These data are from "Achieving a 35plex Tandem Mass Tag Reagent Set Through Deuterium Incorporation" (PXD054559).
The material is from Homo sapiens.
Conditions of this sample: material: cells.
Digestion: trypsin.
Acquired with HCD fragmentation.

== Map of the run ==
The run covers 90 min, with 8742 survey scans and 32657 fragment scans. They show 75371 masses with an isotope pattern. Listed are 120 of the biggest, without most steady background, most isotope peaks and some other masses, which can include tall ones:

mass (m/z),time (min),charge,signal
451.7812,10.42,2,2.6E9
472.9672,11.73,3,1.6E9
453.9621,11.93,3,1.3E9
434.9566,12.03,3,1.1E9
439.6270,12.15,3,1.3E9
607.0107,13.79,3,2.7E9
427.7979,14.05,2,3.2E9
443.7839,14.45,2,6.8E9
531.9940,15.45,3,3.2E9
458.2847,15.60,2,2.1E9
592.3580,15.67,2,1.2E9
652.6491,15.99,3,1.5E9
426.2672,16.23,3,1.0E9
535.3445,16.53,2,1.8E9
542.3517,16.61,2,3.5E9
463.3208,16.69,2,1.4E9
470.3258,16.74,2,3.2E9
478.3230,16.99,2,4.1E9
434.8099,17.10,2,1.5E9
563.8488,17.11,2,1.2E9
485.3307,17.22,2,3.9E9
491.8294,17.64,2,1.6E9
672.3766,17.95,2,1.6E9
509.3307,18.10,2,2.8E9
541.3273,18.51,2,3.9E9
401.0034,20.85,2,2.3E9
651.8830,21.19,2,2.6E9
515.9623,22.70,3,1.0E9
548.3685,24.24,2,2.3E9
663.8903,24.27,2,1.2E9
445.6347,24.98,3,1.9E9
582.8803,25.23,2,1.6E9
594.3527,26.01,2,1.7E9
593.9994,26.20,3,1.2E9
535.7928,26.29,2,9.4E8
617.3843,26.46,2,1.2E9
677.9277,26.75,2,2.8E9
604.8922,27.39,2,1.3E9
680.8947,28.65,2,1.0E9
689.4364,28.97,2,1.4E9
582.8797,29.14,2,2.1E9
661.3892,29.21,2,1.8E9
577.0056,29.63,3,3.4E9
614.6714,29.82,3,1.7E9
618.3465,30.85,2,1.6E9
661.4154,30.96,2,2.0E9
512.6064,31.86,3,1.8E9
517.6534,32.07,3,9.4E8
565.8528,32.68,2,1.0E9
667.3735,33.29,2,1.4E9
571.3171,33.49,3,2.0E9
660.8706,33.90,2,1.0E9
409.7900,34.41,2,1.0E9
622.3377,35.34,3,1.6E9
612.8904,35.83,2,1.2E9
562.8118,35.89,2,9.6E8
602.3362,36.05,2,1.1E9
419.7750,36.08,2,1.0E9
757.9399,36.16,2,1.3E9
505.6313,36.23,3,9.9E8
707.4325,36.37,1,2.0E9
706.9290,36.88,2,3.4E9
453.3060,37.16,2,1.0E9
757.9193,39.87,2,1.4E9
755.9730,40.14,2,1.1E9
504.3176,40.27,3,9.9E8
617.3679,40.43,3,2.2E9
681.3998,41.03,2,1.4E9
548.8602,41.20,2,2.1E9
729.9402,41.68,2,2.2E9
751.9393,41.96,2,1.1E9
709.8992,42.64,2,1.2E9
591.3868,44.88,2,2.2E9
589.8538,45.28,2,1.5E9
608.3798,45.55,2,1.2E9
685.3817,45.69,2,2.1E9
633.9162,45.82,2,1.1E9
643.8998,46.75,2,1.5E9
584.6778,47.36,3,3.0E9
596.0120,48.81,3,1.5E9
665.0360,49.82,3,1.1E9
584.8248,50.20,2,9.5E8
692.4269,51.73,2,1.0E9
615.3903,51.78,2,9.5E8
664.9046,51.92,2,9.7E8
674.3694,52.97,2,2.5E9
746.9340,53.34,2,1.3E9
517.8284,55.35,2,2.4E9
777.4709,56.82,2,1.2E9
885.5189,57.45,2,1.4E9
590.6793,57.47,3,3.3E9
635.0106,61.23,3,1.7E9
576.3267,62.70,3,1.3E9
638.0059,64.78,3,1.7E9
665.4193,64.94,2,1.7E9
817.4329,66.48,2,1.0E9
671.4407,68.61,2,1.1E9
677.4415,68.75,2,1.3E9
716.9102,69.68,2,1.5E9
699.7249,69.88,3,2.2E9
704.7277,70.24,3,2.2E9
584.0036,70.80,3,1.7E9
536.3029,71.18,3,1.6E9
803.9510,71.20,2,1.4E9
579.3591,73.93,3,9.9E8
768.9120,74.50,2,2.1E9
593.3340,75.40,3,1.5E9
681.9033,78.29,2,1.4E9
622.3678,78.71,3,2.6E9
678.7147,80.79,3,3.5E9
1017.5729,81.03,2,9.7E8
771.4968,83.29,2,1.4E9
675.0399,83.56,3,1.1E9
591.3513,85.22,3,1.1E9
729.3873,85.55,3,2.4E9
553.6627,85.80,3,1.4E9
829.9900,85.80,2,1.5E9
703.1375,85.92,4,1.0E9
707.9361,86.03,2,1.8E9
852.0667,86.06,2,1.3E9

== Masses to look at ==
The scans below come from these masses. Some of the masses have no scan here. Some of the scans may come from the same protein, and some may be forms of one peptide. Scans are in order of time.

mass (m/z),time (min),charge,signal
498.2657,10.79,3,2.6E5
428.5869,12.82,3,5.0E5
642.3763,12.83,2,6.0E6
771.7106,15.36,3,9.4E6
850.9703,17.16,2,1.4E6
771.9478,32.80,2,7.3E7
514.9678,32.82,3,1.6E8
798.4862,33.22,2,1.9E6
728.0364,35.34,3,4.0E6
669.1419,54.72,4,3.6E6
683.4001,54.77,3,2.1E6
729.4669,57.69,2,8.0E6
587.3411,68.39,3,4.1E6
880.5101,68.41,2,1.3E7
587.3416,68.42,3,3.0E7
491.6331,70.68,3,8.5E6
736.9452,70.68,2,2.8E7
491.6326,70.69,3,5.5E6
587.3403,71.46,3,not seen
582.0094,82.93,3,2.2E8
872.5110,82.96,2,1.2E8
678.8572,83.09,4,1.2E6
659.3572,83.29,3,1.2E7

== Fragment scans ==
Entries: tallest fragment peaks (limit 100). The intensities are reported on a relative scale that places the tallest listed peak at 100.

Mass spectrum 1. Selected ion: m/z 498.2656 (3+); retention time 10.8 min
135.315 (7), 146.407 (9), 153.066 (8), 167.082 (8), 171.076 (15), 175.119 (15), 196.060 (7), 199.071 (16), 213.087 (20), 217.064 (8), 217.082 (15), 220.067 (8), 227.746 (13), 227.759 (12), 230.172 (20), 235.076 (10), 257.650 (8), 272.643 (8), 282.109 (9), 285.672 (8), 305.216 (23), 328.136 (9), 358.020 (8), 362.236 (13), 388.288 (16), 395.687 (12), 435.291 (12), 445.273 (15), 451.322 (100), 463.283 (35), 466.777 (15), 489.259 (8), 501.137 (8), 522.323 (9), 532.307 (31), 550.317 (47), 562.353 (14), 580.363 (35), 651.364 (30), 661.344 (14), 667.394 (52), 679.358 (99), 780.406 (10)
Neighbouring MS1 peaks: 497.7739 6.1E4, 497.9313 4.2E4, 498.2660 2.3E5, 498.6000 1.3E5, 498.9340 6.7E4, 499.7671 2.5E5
Marked peaks:
451.322	y1
580.363	y2
667.394	y3
362.236	b1
463.283	b2
550.317	b3
679.358	b4
562.353	y2-H2O
445.273	b2-H2O
532.307	b3-H2O
661.344	b4-H2O
435.291	a2
522.323	a3
651.364	a4
199.071	int. SE-H2O
217.064	int. M(+15.99)S-H2O
217.082	int. SE
235.076	int. M(+15.99)S
305.216	intact tag
Call: (+304.21)-GTSEM(+15.99)SEK(+304.21)
Confidence: 0.99
Other candidates: none close

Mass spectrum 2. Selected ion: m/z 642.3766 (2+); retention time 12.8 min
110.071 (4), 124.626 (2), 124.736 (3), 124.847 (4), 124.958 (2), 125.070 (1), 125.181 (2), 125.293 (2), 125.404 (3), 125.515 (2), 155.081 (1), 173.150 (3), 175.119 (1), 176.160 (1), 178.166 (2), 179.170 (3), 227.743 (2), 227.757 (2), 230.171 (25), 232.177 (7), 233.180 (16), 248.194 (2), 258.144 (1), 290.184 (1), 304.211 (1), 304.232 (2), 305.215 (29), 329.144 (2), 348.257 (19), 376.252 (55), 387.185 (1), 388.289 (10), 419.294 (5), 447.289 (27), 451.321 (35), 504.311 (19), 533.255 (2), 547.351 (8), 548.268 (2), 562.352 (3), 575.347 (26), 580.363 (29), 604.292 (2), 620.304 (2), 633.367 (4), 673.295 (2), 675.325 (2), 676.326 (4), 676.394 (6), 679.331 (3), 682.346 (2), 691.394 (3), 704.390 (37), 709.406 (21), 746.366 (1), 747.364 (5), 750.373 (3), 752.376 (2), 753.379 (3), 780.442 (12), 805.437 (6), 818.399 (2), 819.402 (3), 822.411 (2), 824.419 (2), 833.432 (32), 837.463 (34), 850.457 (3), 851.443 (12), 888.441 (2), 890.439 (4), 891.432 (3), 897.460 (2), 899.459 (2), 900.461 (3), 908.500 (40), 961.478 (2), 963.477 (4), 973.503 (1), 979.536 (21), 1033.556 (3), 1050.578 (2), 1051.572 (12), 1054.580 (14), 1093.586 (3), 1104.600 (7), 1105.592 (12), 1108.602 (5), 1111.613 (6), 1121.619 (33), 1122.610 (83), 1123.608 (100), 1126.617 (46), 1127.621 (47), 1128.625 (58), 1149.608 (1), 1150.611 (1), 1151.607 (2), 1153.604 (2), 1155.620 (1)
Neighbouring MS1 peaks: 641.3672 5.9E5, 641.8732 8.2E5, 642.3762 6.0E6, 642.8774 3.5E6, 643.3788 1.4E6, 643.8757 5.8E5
Marked peaks:
451.321	y1
580.363	y2
709.406	y3
780.442	y4
837.463	y5
908.500	y6
376.252	b1
447.289	b2
504.311	b3
575.347	b4
704.390	b5
833.432	b6
562.352	y2-H2O
691.394	y3-H2O
348.257	a1
419.294	a2
547.351	a4
676.394	a5
805.437	a6
633.367	prec-H2O^2
329.144	int. AGAE
305.215	intact tag
Call: (+304.21)-AAGAEEK(+304.21)
Confidence: 0.99
Other candidates: none close

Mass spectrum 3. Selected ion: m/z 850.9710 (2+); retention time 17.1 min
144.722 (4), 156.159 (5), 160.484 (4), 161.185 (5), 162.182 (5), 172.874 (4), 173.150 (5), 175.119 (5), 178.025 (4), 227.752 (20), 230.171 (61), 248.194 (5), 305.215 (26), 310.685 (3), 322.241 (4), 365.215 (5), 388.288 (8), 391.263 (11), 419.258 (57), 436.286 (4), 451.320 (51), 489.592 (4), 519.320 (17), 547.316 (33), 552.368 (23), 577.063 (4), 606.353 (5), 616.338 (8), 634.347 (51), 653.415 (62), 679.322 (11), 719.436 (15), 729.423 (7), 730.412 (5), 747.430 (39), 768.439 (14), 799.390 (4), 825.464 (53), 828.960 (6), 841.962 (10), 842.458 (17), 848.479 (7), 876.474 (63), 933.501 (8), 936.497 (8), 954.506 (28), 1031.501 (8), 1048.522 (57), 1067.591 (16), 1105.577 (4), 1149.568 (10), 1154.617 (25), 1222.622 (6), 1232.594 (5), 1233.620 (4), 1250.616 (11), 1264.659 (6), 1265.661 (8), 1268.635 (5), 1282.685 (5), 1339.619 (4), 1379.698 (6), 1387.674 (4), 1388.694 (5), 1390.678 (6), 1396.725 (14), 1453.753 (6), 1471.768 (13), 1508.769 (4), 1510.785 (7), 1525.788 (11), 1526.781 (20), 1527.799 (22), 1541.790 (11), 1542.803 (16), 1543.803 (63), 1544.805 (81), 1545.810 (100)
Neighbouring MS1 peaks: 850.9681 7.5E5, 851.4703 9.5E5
Marked peaks:
451.320	y1
552.368	y2
653.415	y3
768.439	y4
825.464	y5
954.506	y6
1067.591	y7
1154.617	y8
1282.685	y9
419.258	b1
547.316	b2
634.347	b3
747.430	b4
876.474	b5
933.501	b6
1048.522	b7
1149.568	b8
1250.616	b9
936.497	y6-H2O
1264.659	y9-H2O
1265.661	y9-NH3
616.338	b3-H2O
729.423	b4-H2O
730.412	b4-NH3
1031.501	b7-NH3
391.263	a1
519.320	a2
606.353	a3
719.436	a4
848.479	a5
1222.622	a9
841.962	prec-H2O^2
842.458	prec-NH3^2
305.215	intact tag
Call: (+304.21)-NQSLEGDTTK(+304.21)
Confidence: 0.99
Other candidates: none close

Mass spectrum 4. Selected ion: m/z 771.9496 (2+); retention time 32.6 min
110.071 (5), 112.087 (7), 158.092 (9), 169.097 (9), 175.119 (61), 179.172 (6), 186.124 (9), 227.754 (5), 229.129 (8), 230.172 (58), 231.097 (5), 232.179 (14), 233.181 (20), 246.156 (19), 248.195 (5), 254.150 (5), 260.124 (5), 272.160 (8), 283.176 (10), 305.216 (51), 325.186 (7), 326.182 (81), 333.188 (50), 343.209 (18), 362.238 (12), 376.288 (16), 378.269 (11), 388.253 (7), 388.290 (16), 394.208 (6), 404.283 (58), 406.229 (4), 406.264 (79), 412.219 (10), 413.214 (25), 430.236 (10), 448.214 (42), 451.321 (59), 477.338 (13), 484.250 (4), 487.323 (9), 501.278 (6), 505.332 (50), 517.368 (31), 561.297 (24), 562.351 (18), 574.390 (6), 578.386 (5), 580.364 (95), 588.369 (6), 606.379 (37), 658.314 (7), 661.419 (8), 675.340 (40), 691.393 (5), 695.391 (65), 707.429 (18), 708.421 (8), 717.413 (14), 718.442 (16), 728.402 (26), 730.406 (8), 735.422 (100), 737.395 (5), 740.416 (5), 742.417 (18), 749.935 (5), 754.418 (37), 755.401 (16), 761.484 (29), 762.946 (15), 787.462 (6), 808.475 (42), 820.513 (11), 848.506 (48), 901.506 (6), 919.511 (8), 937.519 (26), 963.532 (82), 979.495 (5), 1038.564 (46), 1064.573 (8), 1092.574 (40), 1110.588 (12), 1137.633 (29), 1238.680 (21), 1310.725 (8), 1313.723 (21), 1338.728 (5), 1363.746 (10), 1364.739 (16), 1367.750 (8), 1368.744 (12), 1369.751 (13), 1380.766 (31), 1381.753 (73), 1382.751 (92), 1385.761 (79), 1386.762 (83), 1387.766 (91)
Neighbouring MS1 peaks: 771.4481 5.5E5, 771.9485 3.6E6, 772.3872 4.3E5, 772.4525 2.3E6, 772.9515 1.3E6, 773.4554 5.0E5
Marked peaks:
451.321	y1
580.364	y2
695.391	y3
808.475	y4
937.519	y5
1038.564	y6
1137.633	y7
406.264	b1
505.332	b2
606.379	b3
735.422	b4
848.506	b5
963.532	b6
1092.574	b7
562.351	y2-H2O
919.511	y5-H2O
487.323	b2-H2O
588.369	b3-H2O
717.413	b4-H2O
378.269	a1
477.338	a2
578.386	a3
707.429	a4
820.513	a5
762.946	prec-H2O^2
305.216	intact tag
Call: (+304.21)-TVTEIDEK(+304.21)
Confidence: 0.99
Other candidates: none close

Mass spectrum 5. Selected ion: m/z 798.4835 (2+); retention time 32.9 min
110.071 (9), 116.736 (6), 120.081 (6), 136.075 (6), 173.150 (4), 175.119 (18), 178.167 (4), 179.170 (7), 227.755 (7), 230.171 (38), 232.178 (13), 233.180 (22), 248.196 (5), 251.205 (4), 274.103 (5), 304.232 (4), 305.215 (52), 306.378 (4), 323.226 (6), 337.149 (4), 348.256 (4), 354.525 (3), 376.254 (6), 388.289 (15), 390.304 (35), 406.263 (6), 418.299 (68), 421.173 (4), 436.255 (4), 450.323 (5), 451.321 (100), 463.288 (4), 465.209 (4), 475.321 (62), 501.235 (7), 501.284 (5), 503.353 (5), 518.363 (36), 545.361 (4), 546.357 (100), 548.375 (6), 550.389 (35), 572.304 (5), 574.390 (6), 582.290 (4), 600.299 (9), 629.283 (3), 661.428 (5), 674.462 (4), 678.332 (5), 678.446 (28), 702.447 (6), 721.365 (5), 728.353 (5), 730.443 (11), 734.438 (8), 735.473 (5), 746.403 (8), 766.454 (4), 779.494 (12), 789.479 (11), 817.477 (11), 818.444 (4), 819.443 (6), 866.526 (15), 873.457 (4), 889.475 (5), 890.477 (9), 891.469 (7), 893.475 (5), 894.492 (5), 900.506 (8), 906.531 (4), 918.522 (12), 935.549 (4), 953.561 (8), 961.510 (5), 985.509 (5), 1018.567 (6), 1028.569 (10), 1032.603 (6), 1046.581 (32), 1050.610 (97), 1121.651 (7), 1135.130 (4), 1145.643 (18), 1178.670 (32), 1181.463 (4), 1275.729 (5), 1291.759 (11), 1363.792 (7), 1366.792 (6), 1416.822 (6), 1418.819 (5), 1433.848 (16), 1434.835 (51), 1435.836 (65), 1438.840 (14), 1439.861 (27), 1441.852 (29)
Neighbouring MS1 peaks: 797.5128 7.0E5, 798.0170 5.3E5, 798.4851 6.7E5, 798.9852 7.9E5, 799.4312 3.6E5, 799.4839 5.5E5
Marked peaks:
451.321	y1
550.389	y2
678.446	y3
779.494	y4
866.526	y5
953.561	y6
1050.610	y7
1121.651	y8
1178.670	y9
418.299	b1
475.321	b2
546.357	b3
730.443	b5
817.477	b6
918.522	b7
1046.581	b8
1145.643	b9
935.549	y6-H2O
1032.603	y7-H2O
900.506	b7-H2O
1028.569	b8-H2O
390.304	a1
518.363	a3
702.447	a5
789.479	prec-H2O^2
600.299	int. PSSTQV
305.215	intact tag
Call: (+304.21)-LGAPSSTQVK(+304.21)
Confidence: 0.99
Other candidates: none close

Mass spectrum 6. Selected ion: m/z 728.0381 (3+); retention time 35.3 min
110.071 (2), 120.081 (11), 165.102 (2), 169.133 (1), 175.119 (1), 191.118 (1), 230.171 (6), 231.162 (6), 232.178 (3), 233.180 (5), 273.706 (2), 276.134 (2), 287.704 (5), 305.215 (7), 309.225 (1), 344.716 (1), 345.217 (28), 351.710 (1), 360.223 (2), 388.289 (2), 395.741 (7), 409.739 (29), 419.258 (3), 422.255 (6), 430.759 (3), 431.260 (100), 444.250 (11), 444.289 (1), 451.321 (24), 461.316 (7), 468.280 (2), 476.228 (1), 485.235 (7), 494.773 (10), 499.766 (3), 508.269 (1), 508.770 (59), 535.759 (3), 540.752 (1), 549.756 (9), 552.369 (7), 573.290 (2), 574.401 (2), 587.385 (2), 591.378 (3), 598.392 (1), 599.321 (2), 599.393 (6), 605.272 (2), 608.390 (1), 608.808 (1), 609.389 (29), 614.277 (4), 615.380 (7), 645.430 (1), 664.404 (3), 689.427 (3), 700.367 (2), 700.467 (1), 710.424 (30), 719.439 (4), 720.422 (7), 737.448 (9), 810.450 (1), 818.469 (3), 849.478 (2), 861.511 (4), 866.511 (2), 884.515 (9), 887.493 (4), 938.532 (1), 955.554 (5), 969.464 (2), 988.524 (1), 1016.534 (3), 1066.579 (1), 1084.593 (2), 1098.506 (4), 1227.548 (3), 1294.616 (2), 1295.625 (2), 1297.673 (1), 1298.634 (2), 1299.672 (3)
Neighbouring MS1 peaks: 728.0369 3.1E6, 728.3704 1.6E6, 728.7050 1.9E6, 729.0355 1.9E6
Marked peaks:
451.321	y1
552.369	y2
609.389	y3
737.448	y4
884.515	y5
955.554	y6
1084.593	y7
461.316	b1
231.162	b1^2
574.401	b2
287.704	b2^2
689.427	b3
345.217	b3^2
818.469	b4
409.739	b4^2
969.464	b5
485.235	b5^2
1098.506	b6
549.756	b6^2
1227.548	b7
614.277	b7^2
591.378	y3-H2O
719.439	y4-H2O
720.422	y4-NH3
360.223	y4-H2O^2
866.511	y5-H2O
938.532	y6-NH3
1066.579	y7-H2O
476.228	b5-H2O^2
540.752	b6-H2O^2
605.272	b7-H2O^2
276.134	int. FQ
120.081	imm. F
305.215	intact tag
Call: (+304.21)-RLDEC(+47.98)EEAFQGTK(+304.21)
Confidence: 0.90
Other candidates: none close

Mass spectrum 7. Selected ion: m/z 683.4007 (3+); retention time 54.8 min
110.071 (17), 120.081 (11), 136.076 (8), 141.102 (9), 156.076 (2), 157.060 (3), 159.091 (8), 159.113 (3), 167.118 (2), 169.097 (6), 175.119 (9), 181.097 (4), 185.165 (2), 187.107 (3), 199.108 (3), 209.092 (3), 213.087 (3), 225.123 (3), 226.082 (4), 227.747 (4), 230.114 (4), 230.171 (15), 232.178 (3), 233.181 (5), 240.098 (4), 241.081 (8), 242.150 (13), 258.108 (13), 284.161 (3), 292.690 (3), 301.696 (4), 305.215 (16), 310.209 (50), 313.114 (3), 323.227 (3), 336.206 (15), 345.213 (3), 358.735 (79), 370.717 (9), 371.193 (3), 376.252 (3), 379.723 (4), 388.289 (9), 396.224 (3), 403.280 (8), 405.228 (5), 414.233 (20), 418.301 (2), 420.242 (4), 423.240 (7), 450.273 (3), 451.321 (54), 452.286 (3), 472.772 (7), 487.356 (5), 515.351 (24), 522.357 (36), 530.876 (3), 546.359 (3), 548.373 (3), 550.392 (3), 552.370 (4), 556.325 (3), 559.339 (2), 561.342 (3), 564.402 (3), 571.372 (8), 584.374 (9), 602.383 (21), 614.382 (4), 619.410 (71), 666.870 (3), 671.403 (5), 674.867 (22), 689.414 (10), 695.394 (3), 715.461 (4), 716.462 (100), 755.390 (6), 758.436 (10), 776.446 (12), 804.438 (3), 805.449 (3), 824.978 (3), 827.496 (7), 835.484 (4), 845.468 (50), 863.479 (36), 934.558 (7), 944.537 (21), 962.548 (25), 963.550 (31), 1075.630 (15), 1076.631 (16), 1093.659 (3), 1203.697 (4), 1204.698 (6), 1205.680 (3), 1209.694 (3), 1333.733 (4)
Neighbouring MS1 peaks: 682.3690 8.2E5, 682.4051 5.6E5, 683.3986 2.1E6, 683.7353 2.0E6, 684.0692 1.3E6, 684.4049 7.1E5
Marked peaks:
451.321	y1
522.357	y2
619.410	y3
310.209	y3^2
716.462	y4
358.735	y4^2
515.351	b2
602.383	b3
689.414	b4
776.446	b5
863.479	b6
962.548	b7
1075.630	b8
1203.697	b9
301.696	y3-NH3^2
827.496	y5-H2O
584.374	b3-H2O
671.403	b4-H2O
758.436	b5-H2O
845.468	b6-H2O
944.537	b7-H2O
487.356	a2
835.484	a6
934.558	a7
141.102	int. PA-CO
159.113	int. SV-CO
169.097	int. PA
187.107	int. SV
230.114	int. QE-CO
240.098	int. QE-H2O
242.150	int. LQ
258.108	int. QE
371.193	int. LQE
305.215	intact tag
963.550	b7 13C
1076.631	b8 13C
Call: (+304.21)-PLSSSSVLQEPPAK(+304.21)
Confidence: 0.99
Other candidates: none close

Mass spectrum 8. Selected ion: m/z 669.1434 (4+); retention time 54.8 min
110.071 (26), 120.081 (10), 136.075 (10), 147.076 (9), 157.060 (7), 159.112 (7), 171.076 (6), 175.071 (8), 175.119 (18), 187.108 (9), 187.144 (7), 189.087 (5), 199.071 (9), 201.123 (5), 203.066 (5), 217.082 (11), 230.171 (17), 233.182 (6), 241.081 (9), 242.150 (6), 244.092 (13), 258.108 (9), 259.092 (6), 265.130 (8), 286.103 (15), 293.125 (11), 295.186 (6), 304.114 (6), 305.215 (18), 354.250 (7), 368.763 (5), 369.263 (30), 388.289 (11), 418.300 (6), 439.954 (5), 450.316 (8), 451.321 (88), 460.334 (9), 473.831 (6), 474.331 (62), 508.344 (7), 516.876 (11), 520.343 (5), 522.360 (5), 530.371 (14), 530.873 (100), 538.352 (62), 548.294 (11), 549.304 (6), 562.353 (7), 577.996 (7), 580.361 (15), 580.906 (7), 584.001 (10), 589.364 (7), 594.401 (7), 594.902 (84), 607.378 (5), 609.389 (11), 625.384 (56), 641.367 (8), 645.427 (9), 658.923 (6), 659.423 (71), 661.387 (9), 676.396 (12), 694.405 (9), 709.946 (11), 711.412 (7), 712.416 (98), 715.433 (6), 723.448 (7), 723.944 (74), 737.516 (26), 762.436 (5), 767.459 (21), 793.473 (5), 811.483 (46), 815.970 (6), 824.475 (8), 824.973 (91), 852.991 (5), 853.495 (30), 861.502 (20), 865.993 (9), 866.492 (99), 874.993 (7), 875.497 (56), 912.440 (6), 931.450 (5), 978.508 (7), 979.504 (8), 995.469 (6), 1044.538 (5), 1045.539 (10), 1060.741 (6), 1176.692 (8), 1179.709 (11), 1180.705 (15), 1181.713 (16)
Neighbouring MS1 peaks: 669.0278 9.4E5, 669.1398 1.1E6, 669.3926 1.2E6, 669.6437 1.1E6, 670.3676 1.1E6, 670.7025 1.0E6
Marked peaks:
451.321	y1
538.352	y2
625.384	y3
712.416	y4
811.483	y5
737.516	b1
369.263	b1^2
474.331	b3^2
1060.741	b4
530.873	b4^2
594.902	b5^2
659.423	b6^2
723.944	b7^2
767.459	b8^2
824.973	b9^2
875.497	b10^2
520.343	y2-H2O
607.378	y3-H2O
694.405	y4-H2O
793.473	y5-H2O
522.360	b4-NH3^2
715.433	b7-NH3^2
815.970	b9-H2O^2
866.492	b10-H2O^2
147.076	int. SS-CO
157.060	int. SS-H2O
159.112	int. VS-CO
175.071	int. SS
187.108	int. VS
189.087	int. ES-CO
199.071	int. ES-H2O
203.066	int. SD
217.082	int. ES
241.081	int. EE-H2O
242.150	int. IQ
258.108	int. QE
259.092	int. EE
286.103	int. SDT-H2O
304.114	int. SDT
305.215	intact tag
Call: (+304.21)-K(+304.21)PLIQEESDTIVSSSK(+304.21)
Confidence: 0.99
Other candidates: none close

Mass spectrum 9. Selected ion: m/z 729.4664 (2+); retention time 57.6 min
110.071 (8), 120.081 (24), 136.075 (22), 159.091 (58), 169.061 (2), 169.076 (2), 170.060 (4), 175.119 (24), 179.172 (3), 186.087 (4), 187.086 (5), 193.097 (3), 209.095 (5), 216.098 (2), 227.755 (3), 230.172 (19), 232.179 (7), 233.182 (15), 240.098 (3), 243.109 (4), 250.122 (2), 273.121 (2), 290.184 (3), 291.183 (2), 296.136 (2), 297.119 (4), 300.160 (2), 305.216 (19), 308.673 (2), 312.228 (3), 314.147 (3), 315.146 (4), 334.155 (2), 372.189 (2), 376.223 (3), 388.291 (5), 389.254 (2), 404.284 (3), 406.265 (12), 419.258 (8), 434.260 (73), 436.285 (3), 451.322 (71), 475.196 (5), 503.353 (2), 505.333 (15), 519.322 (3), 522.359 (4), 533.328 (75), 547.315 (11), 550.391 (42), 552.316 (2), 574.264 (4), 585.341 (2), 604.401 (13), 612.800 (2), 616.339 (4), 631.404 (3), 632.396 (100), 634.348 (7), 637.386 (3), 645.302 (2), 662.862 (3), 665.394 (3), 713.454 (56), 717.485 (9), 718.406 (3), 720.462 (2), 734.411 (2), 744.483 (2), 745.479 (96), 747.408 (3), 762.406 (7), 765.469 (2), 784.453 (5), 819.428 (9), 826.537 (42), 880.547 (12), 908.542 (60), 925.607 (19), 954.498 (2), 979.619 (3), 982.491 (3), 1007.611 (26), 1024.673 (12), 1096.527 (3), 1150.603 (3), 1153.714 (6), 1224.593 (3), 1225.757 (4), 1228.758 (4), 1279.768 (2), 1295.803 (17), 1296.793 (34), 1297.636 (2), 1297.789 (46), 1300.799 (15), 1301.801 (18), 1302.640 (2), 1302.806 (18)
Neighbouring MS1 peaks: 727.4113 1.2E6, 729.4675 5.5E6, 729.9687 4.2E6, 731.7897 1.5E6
Marked peaks:
451.322	y1
550.391	y2
713.454	y3
826.537	y4
925.607	y5
1024.673	y6
434.260	b1
533.328	b2
632.396	b3
745.479	b4
908.542	b5
1007.611	b6
406.265	a1
505.333	a2
604.401	a3
717.485	a4
880.547	a5
979.619	a6
720.462	prec-H2O^2
312.228	int. VVL
376.223	int. VLY
136.075	imm. Y
305.216	intact tag
Call: (+304.21)-EVVLYVK(+304.21)
Confidence: 0.99
Other candidates: none close

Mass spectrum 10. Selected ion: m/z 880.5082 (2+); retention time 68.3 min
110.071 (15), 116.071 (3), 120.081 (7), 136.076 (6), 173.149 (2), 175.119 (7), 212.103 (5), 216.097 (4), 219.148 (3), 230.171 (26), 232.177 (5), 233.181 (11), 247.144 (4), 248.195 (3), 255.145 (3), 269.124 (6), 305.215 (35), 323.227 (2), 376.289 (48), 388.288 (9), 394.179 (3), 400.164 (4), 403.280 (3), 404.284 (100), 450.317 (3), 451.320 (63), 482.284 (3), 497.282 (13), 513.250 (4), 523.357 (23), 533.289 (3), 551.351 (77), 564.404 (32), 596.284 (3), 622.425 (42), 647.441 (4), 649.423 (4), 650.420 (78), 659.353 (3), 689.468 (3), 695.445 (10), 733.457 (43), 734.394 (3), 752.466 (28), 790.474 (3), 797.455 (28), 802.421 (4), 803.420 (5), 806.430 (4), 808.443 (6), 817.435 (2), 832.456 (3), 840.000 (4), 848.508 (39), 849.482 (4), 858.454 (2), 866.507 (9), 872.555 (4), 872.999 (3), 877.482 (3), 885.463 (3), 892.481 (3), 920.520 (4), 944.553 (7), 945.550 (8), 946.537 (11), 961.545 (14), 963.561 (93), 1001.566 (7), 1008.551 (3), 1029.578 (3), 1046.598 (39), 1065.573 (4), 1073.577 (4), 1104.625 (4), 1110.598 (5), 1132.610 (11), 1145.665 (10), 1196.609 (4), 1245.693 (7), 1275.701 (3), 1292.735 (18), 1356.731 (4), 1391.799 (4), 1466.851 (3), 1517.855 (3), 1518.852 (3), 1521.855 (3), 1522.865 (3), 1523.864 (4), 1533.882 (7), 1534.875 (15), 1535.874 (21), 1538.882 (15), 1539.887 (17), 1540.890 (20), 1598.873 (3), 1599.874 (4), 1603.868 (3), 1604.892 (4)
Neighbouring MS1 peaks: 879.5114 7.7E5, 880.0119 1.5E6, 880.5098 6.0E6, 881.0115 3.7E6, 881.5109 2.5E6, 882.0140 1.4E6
Marked peaks:
451.320	y1
564.404	y2
695.445	y3
752.466	y4
866.507	y5
963.561	y6
482.284	y6^2
1110.598	y7
1356.731	y9
404.284	b1
551.351	b2
650.420	b3
797.455	b4
1008.551	b6
1065.573	b7
1196.609	b8
849.482	y5-NH3
946.537	y6-NH3
1046.598	y7-CH4SO
1145.665	y8-CH4SO
1292.735	y9-CH4SO
733.457	b4-CH4SO
944.553	b6-CH4SO
1132.610	b8-CH4SO
1245.693	b9-CH4SO
376.289	a1
523.357	a2
622.425	a3
848.508	prec-CH4SO^2
212.103	int. PN
219.148	int. FV-CO
247.144	int. FV
269.124	int. PNG
394.179	int. FVM(+15.99)
400.164	int. PNGM
513.250	int. PNGML
120.081	imm. F
305.215	intact tag
945.550	b6-CH4SO 13C
Call: (+304.21)-VFVM(+15.99)PNGMLK(+304.21)
Confidence: 0.99
Other candidates: none close

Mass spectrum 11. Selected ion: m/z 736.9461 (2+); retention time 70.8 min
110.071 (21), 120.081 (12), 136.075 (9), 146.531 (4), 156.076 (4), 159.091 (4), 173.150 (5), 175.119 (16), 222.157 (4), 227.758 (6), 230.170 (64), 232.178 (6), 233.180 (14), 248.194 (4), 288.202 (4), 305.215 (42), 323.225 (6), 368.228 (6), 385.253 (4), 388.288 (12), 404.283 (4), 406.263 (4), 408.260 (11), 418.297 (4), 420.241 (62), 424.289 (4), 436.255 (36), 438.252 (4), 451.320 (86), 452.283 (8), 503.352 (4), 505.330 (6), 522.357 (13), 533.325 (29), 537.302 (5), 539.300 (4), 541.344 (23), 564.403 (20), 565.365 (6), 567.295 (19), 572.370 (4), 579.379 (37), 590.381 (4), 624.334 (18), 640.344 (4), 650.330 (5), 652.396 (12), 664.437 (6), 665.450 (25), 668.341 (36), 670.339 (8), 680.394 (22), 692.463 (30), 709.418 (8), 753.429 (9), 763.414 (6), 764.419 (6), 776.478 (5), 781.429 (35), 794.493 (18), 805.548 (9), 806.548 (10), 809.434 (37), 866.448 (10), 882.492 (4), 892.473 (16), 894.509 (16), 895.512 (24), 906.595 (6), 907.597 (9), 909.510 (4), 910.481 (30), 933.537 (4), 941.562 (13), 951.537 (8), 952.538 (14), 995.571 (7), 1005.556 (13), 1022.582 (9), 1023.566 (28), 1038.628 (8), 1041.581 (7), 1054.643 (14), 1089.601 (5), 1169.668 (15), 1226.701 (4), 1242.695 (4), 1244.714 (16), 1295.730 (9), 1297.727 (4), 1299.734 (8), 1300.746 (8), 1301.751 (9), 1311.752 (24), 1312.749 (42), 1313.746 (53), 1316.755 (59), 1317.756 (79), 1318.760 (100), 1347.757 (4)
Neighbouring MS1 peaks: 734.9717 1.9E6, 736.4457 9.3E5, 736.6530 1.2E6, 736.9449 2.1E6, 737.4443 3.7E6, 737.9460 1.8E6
Marked peaks:
451.320	y1
522.357	y2
579.379	y3
692.463	y4
805.548	y5
906.595	y6
436.255	b1
567.295	b2
668.341	b3
781.429	b4
894.509	b5
951.537	b6
505.330	y2-NH3
650.330	b3-H2O
763.414	b4-H2O
408.260	a1
539.300	a2
640.344	a3
753.429	a4
305.215	intact tag
806.548	y5 13C
Call: (+304.21)-MMTILGAK(+304.21)
Confidence: 0.99
Other candidates: none close

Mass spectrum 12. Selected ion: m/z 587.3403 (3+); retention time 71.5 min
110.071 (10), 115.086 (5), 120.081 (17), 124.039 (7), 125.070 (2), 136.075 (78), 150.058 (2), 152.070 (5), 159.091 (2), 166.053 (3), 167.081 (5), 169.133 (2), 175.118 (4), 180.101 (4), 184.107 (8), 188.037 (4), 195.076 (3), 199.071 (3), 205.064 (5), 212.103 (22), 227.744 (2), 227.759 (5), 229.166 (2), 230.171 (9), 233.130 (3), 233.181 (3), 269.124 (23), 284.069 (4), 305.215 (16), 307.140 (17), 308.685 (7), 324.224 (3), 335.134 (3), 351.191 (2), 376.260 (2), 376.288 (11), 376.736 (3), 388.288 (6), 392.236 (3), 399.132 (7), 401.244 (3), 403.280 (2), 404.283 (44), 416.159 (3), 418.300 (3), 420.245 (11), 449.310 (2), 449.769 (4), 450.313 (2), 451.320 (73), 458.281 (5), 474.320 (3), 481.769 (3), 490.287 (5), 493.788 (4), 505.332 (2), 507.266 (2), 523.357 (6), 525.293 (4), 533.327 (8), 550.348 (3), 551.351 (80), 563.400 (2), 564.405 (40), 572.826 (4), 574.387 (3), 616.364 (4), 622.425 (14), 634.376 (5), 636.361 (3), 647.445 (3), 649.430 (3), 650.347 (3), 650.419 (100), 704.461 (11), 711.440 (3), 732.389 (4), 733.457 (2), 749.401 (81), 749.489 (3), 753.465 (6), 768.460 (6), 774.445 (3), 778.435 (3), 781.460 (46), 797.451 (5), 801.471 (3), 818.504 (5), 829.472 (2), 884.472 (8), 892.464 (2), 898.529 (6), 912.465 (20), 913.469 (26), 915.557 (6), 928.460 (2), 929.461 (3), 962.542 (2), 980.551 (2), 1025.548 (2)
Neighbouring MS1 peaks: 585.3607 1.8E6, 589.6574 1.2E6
Same neutral mass as scan 10, at another charge, but 3 min later. A modification may sit on another residue here, which would move the fragments between the two sites. The peaks in common include that scan's b1, b2, b3, y1 and y2.
Marked peaks:
451.320	y1
564.405	y2
711.440	y3
768.460	y4
490.287	y6^2
404.283	b1
551.351	b2
650.419	b3
781.460	b4
647.445	y3-CH4SO
704.461	y4-CH4SO
818.504	y5-CH4SO
915.557	y6-CH4SO
458.281	y6-CH4SO^2
481.769	y6-NH3^2
376.288	a1
523.357	a2
622.425	a3
753.465	a4
184.107	int. PN-CO
205.064	int. GM(+15.99)
212.103	int. PN
269.124	int. PNG
416.159	int. PNGM(+15.99)
120.081	imm. F
305.215	intact tag
Call: (+304.21)-VFVMPNGM(+15.99)LK(+304.21)
Confidence: 0.99
Other candidates: none close

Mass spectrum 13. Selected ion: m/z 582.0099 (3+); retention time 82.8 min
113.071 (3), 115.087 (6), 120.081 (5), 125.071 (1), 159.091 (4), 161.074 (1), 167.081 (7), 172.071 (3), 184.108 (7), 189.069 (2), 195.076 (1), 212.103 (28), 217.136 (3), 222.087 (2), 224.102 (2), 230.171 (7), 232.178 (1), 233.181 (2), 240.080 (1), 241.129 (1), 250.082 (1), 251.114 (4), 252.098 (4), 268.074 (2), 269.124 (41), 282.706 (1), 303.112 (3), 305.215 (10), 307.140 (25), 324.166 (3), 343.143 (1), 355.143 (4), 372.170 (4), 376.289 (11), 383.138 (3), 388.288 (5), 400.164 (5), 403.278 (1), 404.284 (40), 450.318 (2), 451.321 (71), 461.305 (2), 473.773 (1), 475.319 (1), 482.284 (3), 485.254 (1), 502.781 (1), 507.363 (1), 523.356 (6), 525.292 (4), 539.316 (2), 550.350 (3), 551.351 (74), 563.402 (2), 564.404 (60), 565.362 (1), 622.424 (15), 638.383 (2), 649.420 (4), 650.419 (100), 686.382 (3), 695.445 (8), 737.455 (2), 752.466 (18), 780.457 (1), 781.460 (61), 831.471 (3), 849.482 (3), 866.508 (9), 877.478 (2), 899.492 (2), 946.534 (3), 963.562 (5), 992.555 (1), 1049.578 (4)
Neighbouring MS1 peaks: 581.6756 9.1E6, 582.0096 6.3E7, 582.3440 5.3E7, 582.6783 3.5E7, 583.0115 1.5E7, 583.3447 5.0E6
Compared with scan 12, the neutral mass is about 15.99 Da lighter. Recurring here: that scan's b1, b2, b3, b4, y1 and y2. Shifted by that mass, divided by the ion's charge: that scan's y3 to 695.445, y4 to 752.466, y6^2 to 482.284.
Marked peaks:
451.321	y1
564.404	y2
282.706	y2^2
695.445	y3
752.466	y4
866.508	y5
963.562	y6
482.284	y6^2
404.284	b1
551.351	b2
650.419	b3
781.460	b4
992.555	b6
1049.578	b7
849.482	y5-NH3
946.534	y6-NH3
473.773	y6-NH3^2
376.289	a1
523.356	a2
622.424	a3
161.074	int. GM-CO
172.071	int. NG
184.108	int. PN-CO
189.069	int. GM
212.103	int. PN
269.124	int. PNG
303.112	int. NGM
343.143	int. MPN
400.164	int. MPNG
120.081	imm. F
305.215	intact tag
Call: (+304.21)-VFVMPNGMLK(+304.21)
Confidence: 0.99
Other candidates: none close

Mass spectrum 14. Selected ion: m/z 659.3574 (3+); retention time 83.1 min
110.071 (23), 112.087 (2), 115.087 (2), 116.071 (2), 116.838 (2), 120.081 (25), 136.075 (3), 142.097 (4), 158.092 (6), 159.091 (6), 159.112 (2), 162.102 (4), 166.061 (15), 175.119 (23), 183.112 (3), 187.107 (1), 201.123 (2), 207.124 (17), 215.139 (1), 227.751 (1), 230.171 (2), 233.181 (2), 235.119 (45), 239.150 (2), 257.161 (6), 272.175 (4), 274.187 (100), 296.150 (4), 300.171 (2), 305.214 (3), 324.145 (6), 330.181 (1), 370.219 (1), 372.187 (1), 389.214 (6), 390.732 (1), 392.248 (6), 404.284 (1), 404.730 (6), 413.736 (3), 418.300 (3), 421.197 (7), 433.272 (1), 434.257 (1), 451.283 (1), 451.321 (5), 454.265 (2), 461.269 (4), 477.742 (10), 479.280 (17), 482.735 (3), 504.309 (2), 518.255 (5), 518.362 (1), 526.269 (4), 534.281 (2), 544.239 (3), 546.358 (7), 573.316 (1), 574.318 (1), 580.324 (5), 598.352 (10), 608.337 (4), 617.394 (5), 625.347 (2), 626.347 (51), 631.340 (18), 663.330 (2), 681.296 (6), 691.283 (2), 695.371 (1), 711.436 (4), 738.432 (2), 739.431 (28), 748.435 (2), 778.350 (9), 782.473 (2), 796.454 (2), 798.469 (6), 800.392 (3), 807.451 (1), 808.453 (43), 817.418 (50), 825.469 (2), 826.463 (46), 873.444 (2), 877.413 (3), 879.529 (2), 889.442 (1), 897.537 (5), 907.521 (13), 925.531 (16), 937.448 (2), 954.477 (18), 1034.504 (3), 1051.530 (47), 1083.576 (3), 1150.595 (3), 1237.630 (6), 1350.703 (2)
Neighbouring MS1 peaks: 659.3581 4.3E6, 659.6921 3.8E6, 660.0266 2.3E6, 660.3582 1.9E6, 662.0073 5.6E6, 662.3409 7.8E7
Marked peaks:
175.119	y1
274.187	y2
389.214	y3
518.255	y4
631.340	y5
817.418	y6
954.477	y7
477.742	y7^2
1051.530	y8
526.269	y8^2
1150.595	y9
1237.630	y10
1350.703	y11
392.248	b1
479.280	b2
626.347	b3
739.431	b4
826.463	b5
925.531	b6
580.324	b8^2
158.092	y1-NH3
257.161	y2-NH3
372.187	y3-NH3
800.392	y6-NH3
937.448	y7-NH3
1034.504	y8-NH3
461.269	b2-H2O
608.337	b3-H2O
808.453	b5-H2O
907.521	b6-H2O
451.283	a2
598.352	a3
711.436	a4
798.469	a5
897.537	a6
159.112	int. SV-CO
183.112	int. LS-H2O
187.107	int. SV
201.123	int. LS
207.124	int. PH-CO
235.119	int. PH
272.175	int. WI-CO
296.150	int. HW-CO
300.171	int. WI
324.145	int. HW
421.197	int. PHW
534.281	int. PHWI
544.239	int. WIED
778.350	int. PHWIED
110.071	imm. H
112.087	imm. R-NH3
120.081	imm. F
159.091	imm. W
305.214	intact tag
Call: (+304.21)-SSFLSVPHWIEDVR
Confidence: 0.99
Other candidates: none close

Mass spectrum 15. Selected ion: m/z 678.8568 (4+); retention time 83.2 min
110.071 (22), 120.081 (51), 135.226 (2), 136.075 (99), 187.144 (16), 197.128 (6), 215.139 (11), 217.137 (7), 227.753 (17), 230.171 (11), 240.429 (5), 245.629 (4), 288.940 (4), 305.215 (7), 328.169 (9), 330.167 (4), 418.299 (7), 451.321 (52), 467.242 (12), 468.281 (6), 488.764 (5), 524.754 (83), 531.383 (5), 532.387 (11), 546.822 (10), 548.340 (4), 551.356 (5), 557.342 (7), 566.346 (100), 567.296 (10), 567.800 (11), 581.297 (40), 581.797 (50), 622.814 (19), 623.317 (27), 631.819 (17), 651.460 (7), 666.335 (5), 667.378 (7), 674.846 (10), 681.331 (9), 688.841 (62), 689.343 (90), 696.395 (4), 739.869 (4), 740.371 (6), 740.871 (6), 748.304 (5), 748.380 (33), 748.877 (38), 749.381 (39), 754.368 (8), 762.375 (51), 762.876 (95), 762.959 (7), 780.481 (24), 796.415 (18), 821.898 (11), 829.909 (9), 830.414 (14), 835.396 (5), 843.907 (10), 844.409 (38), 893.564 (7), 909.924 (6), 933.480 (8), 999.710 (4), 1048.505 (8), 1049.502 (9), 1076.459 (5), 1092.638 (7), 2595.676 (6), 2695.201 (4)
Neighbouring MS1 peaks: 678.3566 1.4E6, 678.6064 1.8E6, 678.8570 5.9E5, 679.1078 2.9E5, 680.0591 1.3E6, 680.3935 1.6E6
Marked peaks:
451.321	y1
566.346	y2
780.481	y4
893.564	y5
748.380	y16^3
468.281	b1
667.378	b3
796.415	b4
933.480	b5
467.242	b5^2
1048.505	b6
524.754	b6^2
581.297	b7^2
631.819	b8^2
688.841	b9^2
762.375	b10^2
843.907	b11^2
548.340	y2-H2O
622.814	b8-H2O^2
623.317	b8-NH3^2
835.396	b11-NH3^2
187.144	int. IT-CO
197.128	int. IT-H2O
215.139	int. IT
330.167	int. DIT
110.071	imm. H
120.081	imm. F
136.075	imm. Y
305.215	intact tag
581.797	b7^2 13C
689.343	b9^2 13C
762.876	b10^2 13C
844.409	b11^2 13C
1049.502	b6 13C
Call: (+304.21)-YAQEHDITNFYMLTLDK(+304.21) with an M+2 precursor
Confidence: 0.95
Other candidates: none close

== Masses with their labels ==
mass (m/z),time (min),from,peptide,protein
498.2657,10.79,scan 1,(+304.21)-GTSEM(+15.99)SEK(+304.21),MLH1
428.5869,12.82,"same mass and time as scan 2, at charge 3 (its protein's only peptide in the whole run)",(+304.21)-AAGAEEK(+304.21),CBX4 (rests on one peptide)
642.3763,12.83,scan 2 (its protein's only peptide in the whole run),(+304.21)-AAGAEEK(+304.21),CBX4 (rests on one peptide)
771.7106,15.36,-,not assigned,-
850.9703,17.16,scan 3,(+304.21)-NQSLEGDTTK(+304.21),MLH1
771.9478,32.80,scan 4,(+304.21)-TVTEIDEK(+304.21),PSME3
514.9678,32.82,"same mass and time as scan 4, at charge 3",(+304.21)-TVTEIDEK(+304.21),PSME3
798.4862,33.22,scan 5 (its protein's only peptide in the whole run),(+304.21)-LGAPSSTQVK(+304.21),TXNDC11 (rests on one peptide)
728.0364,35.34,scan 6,(+304.21)-RLDEC(+47.98)EEAFQGTK(+304.21),PSME3
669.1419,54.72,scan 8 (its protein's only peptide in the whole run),(+304.21)-K(+304.21)PLIQEESDTIVSSSK(+304.21),BPTF (rests on one peptide)
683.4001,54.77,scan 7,(+304.21)-PLSSSSVLQEPPAK(+304.21),ZC3H11A (or a close relative)
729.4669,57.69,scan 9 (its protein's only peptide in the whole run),(+304.21)-EVVLYVK(+304.21),BZW2 (rests on one peptide)
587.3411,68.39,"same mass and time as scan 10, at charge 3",(+304.21)-VFVM(+15.99)PNGMLK(+304.21),PSME3
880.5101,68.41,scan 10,(+304.21)-VFVM(+15.99)PNGMLK(+304.21),PSME3
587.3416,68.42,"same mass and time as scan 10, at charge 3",(+304.21)-VFVM(+15.99)PNGMLK(+304.21),PSME3
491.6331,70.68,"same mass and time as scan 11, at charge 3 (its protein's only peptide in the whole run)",(+304.21)-MMTILGAK(+304.21),CHD3 (rests on one peptide)
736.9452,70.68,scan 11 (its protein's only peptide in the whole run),(+304.21)-MMTILGAK(+304.21),CHD3 (rests on one peptide)
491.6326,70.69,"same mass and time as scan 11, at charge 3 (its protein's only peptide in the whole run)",(+304.21)-MMTILGAK(+304.21),CHD3 (rests on one peptide)
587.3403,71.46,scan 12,(+304.21)-VFVMPNGM(+15.99)LK(+304.21),PSME3
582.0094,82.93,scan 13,(+304.21)-VFVMPNGMLK(+304.21),PSME3
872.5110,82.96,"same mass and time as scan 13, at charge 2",(+304.21)-VFVMPNGMLK(+304.21),PSME3
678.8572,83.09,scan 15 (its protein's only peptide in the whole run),(+304.21)-YAQEHDITNFYMLTLDK(+304.21) with an M+2 precursor,NSD1 (rests on one peptide)
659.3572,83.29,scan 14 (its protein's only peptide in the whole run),(+304.21)-SSFLSVPHWIEDVR,RAB43 (rests on one peptide)

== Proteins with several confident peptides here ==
- Scans 1 and 3: 2 peptides of DNA mismatch repair protein Mlh1 (MLH1, P40692). These scans cover residues 444-461 of its 756 residues.
- Scans 4, 6, 10, 12 and 13: 3 peptides of Proteasome activator complex subunit 3 (PSME3, P61289). These scans cover residues 88-110 and 205-212 of its 254 residues.